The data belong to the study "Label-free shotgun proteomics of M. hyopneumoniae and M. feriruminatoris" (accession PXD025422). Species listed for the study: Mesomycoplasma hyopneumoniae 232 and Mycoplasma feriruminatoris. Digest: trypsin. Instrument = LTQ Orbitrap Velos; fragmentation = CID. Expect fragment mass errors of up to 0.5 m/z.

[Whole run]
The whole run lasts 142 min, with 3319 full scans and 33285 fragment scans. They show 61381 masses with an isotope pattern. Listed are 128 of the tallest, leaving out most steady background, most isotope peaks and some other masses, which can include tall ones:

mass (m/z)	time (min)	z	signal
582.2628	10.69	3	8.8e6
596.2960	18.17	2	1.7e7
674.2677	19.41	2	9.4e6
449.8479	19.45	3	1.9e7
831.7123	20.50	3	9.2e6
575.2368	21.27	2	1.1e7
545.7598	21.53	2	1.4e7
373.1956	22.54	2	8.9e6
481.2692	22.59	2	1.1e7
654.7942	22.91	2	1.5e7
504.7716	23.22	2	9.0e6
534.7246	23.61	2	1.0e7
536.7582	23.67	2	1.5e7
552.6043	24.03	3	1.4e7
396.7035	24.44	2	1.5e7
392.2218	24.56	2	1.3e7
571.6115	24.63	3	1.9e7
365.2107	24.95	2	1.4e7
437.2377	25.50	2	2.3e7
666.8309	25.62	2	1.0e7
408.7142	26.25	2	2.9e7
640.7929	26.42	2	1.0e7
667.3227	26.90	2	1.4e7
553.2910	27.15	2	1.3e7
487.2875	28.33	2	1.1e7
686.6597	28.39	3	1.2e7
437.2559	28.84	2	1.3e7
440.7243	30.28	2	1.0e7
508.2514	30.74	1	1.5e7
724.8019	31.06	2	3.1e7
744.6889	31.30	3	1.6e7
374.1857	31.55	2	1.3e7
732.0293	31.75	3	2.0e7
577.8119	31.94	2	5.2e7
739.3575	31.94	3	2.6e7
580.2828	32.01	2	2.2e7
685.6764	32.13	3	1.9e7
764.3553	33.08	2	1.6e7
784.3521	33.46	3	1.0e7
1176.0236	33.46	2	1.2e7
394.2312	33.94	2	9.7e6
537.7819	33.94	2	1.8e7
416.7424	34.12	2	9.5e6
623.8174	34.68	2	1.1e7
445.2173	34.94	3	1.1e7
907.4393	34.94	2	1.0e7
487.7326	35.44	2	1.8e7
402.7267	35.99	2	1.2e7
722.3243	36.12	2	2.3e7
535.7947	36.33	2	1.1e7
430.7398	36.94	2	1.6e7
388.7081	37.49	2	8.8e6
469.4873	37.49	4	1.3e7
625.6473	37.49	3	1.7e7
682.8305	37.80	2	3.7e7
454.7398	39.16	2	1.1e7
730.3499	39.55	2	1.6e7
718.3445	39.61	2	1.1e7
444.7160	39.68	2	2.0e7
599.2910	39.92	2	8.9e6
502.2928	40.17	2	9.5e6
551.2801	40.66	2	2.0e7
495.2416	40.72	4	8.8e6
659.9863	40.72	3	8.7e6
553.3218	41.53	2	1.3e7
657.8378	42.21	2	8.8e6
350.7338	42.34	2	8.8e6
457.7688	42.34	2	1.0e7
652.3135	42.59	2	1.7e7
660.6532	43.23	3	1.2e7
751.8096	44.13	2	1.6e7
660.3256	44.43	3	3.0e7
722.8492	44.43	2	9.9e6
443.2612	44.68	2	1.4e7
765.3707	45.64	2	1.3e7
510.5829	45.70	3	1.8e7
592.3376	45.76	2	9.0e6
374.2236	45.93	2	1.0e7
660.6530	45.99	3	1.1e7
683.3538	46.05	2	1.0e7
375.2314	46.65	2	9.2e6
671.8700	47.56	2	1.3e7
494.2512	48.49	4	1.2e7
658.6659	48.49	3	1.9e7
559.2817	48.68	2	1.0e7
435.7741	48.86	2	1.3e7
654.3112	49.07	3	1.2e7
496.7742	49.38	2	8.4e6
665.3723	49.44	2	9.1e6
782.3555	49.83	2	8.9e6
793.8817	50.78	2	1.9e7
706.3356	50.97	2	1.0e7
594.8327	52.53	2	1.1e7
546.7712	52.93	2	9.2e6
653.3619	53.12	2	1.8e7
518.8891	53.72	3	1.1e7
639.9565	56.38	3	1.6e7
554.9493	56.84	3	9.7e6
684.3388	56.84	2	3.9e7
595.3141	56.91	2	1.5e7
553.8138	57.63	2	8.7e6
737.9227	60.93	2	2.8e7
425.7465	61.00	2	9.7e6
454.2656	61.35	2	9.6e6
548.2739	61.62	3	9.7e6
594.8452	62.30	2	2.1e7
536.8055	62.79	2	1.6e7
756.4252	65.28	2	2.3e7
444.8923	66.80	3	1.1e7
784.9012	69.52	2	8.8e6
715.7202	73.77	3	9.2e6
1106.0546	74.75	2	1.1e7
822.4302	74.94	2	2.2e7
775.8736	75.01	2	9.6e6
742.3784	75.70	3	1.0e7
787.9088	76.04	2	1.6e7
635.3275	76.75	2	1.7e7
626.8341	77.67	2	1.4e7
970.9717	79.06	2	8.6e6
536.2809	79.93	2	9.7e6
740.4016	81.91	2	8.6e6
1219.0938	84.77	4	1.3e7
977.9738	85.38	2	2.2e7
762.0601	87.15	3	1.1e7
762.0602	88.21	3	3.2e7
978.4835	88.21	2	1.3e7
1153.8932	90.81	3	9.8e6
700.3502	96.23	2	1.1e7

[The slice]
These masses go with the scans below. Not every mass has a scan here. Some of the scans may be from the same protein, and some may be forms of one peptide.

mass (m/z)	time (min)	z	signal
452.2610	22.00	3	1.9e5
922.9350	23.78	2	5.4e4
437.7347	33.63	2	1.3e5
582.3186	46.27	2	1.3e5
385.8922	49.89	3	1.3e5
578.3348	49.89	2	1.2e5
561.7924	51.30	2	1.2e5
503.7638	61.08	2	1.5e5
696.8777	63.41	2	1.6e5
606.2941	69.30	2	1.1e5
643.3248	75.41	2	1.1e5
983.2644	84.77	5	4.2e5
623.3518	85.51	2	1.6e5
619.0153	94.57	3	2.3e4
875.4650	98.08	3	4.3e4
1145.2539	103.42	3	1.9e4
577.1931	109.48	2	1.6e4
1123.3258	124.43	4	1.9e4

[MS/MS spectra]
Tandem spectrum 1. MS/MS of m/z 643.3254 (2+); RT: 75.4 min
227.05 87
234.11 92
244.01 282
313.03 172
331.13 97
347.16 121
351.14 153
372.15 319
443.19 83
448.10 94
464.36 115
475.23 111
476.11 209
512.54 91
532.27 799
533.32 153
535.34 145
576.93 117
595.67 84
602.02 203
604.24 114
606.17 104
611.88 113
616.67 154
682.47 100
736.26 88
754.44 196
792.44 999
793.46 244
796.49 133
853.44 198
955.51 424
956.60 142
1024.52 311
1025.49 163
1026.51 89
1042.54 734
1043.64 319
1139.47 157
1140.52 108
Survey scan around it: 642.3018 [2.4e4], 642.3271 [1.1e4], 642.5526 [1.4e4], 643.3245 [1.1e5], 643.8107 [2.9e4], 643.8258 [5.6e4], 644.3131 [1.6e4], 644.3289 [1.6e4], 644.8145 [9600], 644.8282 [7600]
Marked peaks: 234.11: y2 +SK; 347.16: y3 +L; 475.23: y4 +Q; 532.27: y5 +G; 792.44: y7 +FL; 955.51: y8 +Y; 1042.54: y9 +S; 244.01: b2 +DQ; 331.13: b3 +S; 754.44: b6 +YFL; 1139.47: b10; 576.93: y10-18(2+); 227.05: b2-17; 313.03: b3-18; 476.11: b4-18; 736.26: b6-18; 1024.52: a9 or y9-18; 533.32: y5+i; 793.46: y7+i; 956.60: y8+i; 1043.64: y9+i; 1140.52: b10+i
Plausible peptides:
1. DQSYFLGQLSK 0.99
Source protein: tRNA-specific 2-thiouridylase MnmA (mnmA, Q600M2, Mesomycoplasma hyopneumoniae)

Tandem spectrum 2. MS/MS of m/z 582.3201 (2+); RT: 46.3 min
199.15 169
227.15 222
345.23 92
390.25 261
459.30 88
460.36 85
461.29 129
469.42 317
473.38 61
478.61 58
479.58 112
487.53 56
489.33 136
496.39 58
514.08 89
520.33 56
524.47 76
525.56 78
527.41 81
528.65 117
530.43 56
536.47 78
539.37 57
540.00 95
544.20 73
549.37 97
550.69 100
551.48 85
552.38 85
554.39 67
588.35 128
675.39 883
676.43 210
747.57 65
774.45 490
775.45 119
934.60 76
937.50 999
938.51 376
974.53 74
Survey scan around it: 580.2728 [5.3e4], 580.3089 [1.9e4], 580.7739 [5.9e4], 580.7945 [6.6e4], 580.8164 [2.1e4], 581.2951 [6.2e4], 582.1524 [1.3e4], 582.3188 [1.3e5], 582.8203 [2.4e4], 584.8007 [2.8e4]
Marked peaks: 588.35: y5; 675.39: y6 +S; 774.45: y7 +V; 937.50: y8 +Y; 469.42: y8(2+); 227.15: b2 +IL; 390.25: b3 +Y; 489.33: b4 +V; 345.23: y3-18; 473.38: y4-18; 199.15: a2; 461.29: a4; 676.43: y6+i; 775.45: y7+i; 938.51: y8+i
Plausible peptides:
1. ILYVSPQSEK 0.99
Source protein: tRNA-specific 2-thiouridylase MnmA (mnmA, Q600M2, Mesomycoplasma hyopneumoniae)

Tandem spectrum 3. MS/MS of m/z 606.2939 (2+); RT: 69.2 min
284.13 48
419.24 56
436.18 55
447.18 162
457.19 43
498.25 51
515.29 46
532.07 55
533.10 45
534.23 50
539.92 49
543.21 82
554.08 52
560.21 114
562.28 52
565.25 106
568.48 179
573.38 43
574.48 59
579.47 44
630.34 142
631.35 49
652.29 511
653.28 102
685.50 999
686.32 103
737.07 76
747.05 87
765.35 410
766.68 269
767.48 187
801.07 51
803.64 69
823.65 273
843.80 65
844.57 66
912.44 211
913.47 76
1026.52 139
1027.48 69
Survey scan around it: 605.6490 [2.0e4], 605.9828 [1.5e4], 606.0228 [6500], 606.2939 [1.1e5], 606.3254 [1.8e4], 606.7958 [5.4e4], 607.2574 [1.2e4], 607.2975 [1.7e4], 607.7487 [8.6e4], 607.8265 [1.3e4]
Marked peaks: 436.18: y3 +NFR; 565.25: y4 +E; 652.29: y5 +S; 765.35: y6 +L; 912.44: y7 +F; 1026.52: y8 +N; 447.18: b4; 560.21: b5 +L; 543.21: b5-17; 630.34: b6-17; 631.35: b6-17+i; 653.28: y5+i; 913.47: y7+i; 1027.48: y8+i
Plausible peptides:
1. NANFLSENFR 0.99
Source protein: tRNA-specific 2-thiouridylase MnmA (mnmA, Q600M2, Mesomycoplasma hyopneumoniae)

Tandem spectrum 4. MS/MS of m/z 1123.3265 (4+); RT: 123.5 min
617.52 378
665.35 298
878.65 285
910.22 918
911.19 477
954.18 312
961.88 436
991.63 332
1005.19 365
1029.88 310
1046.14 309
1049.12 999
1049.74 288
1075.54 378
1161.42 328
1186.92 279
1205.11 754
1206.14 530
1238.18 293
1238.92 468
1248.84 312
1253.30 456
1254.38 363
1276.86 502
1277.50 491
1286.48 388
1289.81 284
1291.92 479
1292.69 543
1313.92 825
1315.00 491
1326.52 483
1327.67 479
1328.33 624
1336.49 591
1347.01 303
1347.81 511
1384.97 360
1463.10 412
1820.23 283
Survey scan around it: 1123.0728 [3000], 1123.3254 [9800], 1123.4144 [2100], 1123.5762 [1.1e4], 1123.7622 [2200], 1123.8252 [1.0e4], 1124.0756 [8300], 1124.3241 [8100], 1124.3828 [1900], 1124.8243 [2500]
Marked peaks: nothing assigned
Plausible peptides: no confident match

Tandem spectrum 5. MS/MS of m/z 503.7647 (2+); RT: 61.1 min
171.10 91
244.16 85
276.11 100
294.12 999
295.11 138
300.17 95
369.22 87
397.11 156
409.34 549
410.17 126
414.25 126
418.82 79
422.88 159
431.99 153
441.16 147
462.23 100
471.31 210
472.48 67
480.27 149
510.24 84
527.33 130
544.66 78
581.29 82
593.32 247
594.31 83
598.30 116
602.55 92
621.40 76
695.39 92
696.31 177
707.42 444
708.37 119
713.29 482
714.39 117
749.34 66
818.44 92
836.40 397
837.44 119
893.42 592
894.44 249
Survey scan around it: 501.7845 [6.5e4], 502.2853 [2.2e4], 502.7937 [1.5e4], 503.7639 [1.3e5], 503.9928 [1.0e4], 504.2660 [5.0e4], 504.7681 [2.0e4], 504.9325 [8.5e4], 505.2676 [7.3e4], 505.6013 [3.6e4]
Marked peaks: 294.12: y2 +FK; 409.34: y3 +D; 480.27: y4 +A; 593.32: y5 +L; 707.42: y6 +N; 836.40: y7 +E; 418.82: y7(2+); 893.42: y8 +G; 171.10: b2 +LG; 300.17: b3 +E; 414.25: b4 +N; 527.33: b5 +L; 598.30: b6 +A; 713.29: b7 +D; 276.11: y2-18; 462.23: y4-18; 818.44: y7-18; 397.11: b4-17; 510.24: b5-17; 581.29: b6-17; 695.39: b7-18; 696.31: b7-17; 410.17: y3+i; 594.31: y5+i; 708.37: y6+i; 714.39: b7+i; 837.44: y7+i; 894.44: y8+i
Plausible peptides:
1. LGENLADFK 0.99
Source protein: Uncharacterized protein (mhp124, Q601S7, Mesomycoplasma hyopneumoniae)

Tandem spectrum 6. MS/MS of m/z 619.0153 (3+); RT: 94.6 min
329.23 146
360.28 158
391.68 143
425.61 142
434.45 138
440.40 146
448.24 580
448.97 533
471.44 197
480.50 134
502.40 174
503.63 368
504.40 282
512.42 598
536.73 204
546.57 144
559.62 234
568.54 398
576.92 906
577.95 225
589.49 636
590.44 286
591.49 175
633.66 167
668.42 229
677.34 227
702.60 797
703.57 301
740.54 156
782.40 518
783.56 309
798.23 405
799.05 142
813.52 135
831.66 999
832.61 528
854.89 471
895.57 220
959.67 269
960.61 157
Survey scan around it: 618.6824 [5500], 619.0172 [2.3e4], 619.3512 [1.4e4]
Marked peaks: 502.40: y4; 589.49: y5 +S; 702.60: y6 +I; 831.66: y7 +E; 959.67: y8 +Q; 480.50: y8(2+); 329.23: b3 +ATR; 782.40: b7; 895.57: b8 +L; 448.24: b8(2+); 512.42: b9(2+) +Q; 576.92: b10(2+) +E; 633.66: b11(2+) +I; 677.34: b12(2+) +S; 798.23: b14(2+) +EI; 854.89: b15(2+) +L; 813.52: y7-18; 471.44: y8-18(2+); 590.44: y5+i; 703.57: y6+i; 783.56: b7+i; 832.61: y7+i; 960.61: y8+i
Plausible peptides:
1. ATRPELNLQEISEILK at M+1 0.95
Source protein: DNA-binding protein WhiA (whiA, A0A223M8T8, Mesomycoplasma hyopneumoniae)

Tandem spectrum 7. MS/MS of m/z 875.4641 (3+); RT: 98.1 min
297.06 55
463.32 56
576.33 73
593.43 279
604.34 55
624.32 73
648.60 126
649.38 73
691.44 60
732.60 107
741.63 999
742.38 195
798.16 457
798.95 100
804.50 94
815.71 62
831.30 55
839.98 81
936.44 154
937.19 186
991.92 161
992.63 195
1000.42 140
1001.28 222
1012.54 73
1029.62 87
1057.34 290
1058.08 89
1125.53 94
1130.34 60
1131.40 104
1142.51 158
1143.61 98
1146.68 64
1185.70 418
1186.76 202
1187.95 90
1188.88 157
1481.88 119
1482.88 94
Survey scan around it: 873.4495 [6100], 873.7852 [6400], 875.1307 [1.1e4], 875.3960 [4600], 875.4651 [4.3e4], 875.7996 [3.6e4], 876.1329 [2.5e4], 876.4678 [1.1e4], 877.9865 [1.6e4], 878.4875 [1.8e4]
Marked peaks: 463.32: y4; 576.33: y5 +I; 691.44: y6 +D; 804.50: y7 +I; 1185.70: y11; 593.43: y11(2+); 1481.88: y14 +PAQ; 741.63: y14(2+); 798.16: y15(2+) +I; 936.44: y17(2+) +NY; 1000.42: y18(2+) +Q; 1057.34: y19(2+) +L; 624.32: b5; 1029.62: b8 +QNY; 1142.51: b9 +I; 648.60: y12-18(2+); 732.60: y14-18(2+); 1012.54: b8-17; 1125.53: b9-17; 1143.61: b9+i; 1186.76: y11+i; 1482.88: y14+i
Plausible peptides:
1. FTDFLQNYIPAQPGNIIDISTKK at M+1 0.90
Source protein: tRNA-specific 2-thiouridylase MnmA (mnmA, Q600M2, Mesomycoplasma hyopneumoniae)

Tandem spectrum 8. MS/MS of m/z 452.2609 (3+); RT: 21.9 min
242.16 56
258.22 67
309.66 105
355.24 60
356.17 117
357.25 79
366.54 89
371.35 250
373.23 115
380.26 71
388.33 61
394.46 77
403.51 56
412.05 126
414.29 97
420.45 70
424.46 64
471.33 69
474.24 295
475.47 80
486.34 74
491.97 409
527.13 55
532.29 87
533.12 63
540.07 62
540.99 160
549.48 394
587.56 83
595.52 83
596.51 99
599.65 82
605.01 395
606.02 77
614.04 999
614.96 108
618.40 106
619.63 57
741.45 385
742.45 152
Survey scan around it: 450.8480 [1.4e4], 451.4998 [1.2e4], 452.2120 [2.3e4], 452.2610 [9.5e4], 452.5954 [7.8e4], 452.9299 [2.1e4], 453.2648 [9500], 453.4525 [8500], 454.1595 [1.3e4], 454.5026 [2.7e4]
Marked peaks: 388.33: y3 +IQK; 741.45: y6 +PQQ; 491.97: y8(2+) +IK; 549.48: y9(2+) +D; 614.04: y10(2+) +E; 373.23: b3 +KED; 486.34: b4 +I; 420.45: b7(2+) +KPQ; 540.99: b9(2+) +QI; 605.01: b10(2+) +Q; 356.17: b6(2+) or b3-17; 371.35: y6(2+) or y3-17; 742.45: y6+i
Plausible peptides:
1. KEDIKPQQIQK 0.99
Source protein: Immunoglobulin-blocking virulence protein (mhp639, Q5ZZR8, Mesomycoplasma hyopneumoniae)

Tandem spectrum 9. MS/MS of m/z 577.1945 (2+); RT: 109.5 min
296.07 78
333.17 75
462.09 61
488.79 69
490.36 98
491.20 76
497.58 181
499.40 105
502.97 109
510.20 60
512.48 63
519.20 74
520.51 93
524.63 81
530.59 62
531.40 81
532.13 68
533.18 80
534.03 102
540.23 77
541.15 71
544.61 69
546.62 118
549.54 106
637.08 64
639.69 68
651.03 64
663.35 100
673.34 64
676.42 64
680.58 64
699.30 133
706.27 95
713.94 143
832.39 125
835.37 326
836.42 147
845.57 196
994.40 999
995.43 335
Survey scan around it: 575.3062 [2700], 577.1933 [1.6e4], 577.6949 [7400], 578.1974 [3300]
Marked peaks: nothing assigned
Plausible peptides: none found

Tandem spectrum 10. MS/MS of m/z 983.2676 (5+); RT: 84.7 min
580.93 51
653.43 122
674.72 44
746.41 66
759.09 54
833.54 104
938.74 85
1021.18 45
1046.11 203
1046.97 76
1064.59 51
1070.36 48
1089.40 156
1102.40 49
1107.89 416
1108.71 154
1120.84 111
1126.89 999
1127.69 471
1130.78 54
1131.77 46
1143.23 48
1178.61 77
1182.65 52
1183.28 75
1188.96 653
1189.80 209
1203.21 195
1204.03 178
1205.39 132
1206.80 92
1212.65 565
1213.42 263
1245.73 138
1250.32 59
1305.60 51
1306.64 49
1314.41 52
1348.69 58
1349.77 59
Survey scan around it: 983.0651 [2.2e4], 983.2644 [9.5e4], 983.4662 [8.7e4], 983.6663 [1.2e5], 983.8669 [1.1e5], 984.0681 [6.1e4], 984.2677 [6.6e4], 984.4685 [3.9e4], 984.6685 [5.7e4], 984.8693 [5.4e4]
Marked peaks: nothing assigned
Plausible peptides: unassigned

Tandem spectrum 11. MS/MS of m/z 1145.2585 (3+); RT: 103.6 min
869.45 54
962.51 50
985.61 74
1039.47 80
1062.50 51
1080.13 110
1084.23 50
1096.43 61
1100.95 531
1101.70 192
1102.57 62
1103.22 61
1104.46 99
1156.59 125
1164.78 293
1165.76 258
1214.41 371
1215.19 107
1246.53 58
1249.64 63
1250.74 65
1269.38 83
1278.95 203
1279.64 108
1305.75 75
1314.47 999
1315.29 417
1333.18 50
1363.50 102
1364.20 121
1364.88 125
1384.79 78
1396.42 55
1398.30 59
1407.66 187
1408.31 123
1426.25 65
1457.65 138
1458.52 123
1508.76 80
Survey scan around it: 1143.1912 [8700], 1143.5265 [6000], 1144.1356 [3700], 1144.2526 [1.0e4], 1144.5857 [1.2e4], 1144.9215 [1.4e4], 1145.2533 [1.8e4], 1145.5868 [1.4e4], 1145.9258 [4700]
Marked peaks: nothing assigned
Plausible peptides: no peptide assigned

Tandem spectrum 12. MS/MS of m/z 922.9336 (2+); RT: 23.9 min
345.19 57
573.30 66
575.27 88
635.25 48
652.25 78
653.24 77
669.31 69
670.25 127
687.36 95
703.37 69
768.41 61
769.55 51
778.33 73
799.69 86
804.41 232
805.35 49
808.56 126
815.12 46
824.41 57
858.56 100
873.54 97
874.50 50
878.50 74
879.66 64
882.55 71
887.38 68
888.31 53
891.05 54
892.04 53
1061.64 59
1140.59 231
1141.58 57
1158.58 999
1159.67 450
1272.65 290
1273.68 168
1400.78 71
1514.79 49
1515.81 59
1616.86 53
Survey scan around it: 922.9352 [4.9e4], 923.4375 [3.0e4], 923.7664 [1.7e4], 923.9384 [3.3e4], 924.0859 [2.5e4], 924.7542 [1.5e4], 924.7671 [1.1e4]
Marked peaks: 345.19: y3 +TPK; 575.27: y5 +TE; 703.37: y6 +Q; 804.41: y7 +T; 1061.64: y9 +EQ; 1158.58: y10 +P; 1272.65: y11 +N; 1400.78: y12 +Q; 1514.79: y13 +N; 808.56: y14(2+) +T; 573.30: b5; 687.36: b6 +N; 1140.59: y10-18; 799.69: y14-18(2+); 669.31: b6-18; 670.25: b6-17; 805.35: y7+i; 1159.67: y10+i; 1273.68: y11+i
Plausible peptides:
1. TQTNQNPEQTQTETPK 0.99
Source protein: Immunoglobulin-blocking virulence protein (mhp639, Q5ZZR8, Mesomycoplasma hyopneumoniae)

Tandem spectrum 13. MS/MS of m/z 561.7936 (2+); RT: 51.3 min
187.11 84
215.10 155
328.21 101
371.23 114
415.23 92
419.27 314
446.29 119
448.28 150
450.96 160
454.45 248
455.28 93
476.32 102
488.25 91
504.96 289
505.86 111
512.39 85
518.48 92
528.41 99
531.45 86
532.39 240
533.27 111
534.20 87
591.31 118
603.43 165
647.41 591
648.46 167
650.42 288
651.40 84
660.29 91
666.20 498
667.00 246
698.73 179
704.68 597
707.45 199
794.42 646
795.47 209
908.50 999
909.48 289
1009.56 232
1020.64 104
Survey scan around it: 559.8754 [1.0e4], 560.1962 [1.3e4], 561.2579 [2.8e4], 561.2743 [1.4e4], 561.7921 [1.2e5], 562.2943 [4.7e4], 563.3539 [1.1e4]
Marked peaks: 419.27: y4; 532.39: y5 +I; 647.41: y6 +D; 794.42: y7 +F; 908.50: y8 +N; 1009.56: y9 +T; 215.10: b2 +IT; 476.32: b4 +NF; 591.31: b5 +D; 187.11: a2; 448.28: a4; 533.27: y5+i; 648.46: y6+i; 795.47: y7+i; 909.48: y8+i
Plausible peptides:
1. ITNFDISNAK 0.99
Source protein: DNA-binding protein WhiA (whiA, A0A223M8T8, Mesomycoplasma hyopneumoniae)

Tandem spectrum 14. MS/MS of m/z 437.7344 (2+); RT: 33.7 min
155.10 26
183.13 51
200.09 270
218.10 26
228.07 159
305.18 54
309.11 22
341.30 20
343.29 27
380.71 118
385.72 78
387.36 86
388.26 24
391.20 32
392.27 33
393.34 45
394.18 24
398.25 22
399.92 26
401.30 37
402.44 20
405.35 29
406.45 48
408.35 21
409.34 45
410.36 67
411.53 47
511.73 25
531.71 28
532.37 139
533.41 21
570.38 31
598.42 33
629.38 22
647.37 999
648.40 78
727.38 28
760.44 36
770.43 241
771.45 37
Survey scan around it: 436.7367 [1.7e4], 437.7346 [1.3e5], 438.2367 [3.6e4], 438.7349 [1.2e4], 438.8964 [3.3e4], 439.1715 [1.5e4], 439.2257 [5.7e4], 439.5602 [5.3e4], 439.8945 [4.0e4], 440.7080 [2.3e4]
Marked peaks: 218.10: y2 +AK; 305.18: y3 +S; 532.37: y5 +NL; 647.37: y6 +D; 760.44: y7 +L; 380.71: y7(2+); 228.07: b2 +NL; 343.29: b3 +D; 570.38: b5 +NL; 401.30: y4-17; 200.09: a2 or y2-18; 533.41: y5+i; 648.40: y6+i
Plausible peptides:
1. NLDNLSAK 0.85
Source protein: tRNA-specific 2-thiouridylase MnmA (mnmA, Q600M2, Mesomycoplasma hyopneumoniae)

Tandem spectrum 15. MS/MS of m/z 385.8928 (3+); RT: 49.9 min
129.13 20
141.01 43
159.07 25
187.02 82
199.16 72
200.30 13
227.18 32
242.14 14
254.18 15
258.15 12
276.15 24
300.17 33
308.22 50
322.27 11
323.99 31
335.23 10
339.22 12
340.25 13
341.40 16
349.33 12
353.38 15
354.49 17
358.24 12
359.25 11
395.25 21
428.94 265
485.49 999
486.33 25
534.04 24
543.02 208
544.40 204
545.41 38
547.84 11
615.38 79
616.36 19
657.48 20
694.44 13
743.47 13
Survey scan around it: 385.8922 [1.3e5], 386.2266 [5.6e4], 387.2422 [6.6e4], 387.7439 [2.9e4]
Marked peaks: 276.15: y2 +EK; 615.38: y5 +PLE; 308.22: y5(2+); 428.94: y7(2+) +IK; 485.49: y8(2+) +L; 323.99: y8(3+); 543.02: y9(2+) +D; 187.02: b2 +AD; 300.17: b3 +L; 534.04: y9-18(2+); 395.25: b4-18; 159.07: a2; 616.36: y5+i
Plausible peptides:
1. ADLIKPLEEK 0.99
Source protein: Immunoglobulin-blocking virulence protein (mhp639, Q5ZZR8, Mesomycoplasma hyopneumoniae)

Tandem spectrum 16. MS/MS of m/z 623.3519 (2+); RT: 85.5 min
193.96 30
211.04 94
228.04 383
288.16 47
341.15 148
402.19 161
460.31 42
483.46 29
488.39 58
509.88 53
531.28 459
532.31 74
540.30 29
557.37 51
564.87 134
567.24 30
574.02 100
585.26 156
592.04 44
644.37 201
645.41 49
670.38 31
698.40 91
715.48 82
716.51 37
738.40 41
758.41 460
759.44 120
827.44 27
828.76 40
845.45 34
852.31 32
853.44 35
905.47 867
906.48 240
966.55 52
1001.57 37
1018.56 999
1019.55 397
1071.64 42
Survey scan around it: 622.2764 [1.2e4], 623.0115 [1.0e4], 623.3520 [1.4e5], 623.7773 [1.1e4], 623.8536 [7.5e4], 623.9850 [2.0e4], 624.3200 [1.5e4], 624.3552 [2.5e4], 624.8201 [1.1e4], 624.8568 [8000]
Marked peaks: 288.16: y2 +LR; 402.19: y3 +N; 531.28: y4 +E; 644.37: y5 +L; 758.41: y6 +N; 905.47: y7 +F; 1018.56: y8 +I; 509.88: y8(2+); 574.02: y9(2+) +Q; 228.04: b2 +VQ; 341.15: b3 +I; 488.39: b4 +F; 715.48: b6 +NL; 1071.64: b9 +ENL; 1001.57: y8-17; 564.87: y9-18(2+); 211.04: b2-17; 585.26: b5-17; 698.40: b6-17; 827.44: b7-17; 460.31: a4; 532.31: y4+i; 645.41: y5+i; 716.51: b6+i; 759.44: y6+i; 906.48: y7+i; 1019.55: y8+i
Plausible peptides:
1. VQIFNLENLR 0.99
Source protein: Uncharacterized protein (mhp124, Q601S7, Mesomycoplasma hyopneumoniae)

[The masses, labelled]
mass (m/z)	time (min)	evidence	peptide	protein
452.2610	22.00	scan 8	KEDIKPQQIQK	mhp639
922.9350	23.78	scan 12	TQTNQNPEQTQTETPK	mhp639
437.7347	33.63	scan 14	NLDNLSAK	mnmA
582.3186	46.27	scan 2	ILYVSPQSEK	mnmA
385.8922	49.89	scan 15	ADLIKPLEEK	mhp639
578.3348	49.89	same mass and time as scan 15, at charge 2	ADLIKPLEEK	mhp639
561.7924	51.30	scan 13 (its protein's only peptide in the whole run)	ITNFDISNAK	whiA (rests on one peptide)
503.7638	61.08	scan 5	LGENLADFK	mhp124
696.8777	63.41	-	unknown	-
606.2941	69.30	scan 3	NANFLSENFR	mnmA
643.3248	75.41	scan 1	DQSYFLGQLSK	mnmA
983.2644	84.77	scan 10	unknown	-
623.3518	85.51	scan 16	VQIFNLENLR	mhp124
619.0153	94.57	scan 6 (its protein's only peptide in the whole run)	ATRPELNLQEISEILK at M+1	whiA (rests on one peptide)
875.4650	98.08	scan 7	FTDFLQNYIPAQPGNIIDISTKK at M+1	mnmA
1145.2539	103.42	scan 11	unknown	-
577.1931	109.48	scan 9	unknown	-
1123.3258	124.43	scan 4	unknown	-

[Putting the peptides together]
- Scans 1, 2, 3, 7 and 14: 5 peptides of tRNA-specific 2-thiouridylase MnmA (mnmA, Q600M2, Mesomycoplasma hyopneumoniae). These scans cover residues 153-163, 209-231, 270-279 and 291-308 of its 372 residues.
- Scans 5 and 16: 2 peptides of Uncharacterized protein (mhp124, Q601S7, Mesomycoplasma hyopneumoniae). These scans cover residues 79-97 of its 111 residues.
- Scans 6 and 13: 2 peptides of DNA-binding protein WhiA (whiA, A0A223M8T8, Mesomycoplasma hyopneumoniae). These scans cover residues 193-202 and 239-254 of its 287 residues.
- Scans 8, 12 and 15: 3 peptides of Immunoglobulin-blocking virulence protein (mhp639, Q5ZZR8, Mesomycoplasma hyopneumoniae). These scans cover residues 82-102 and 122-137 of its 832 residues.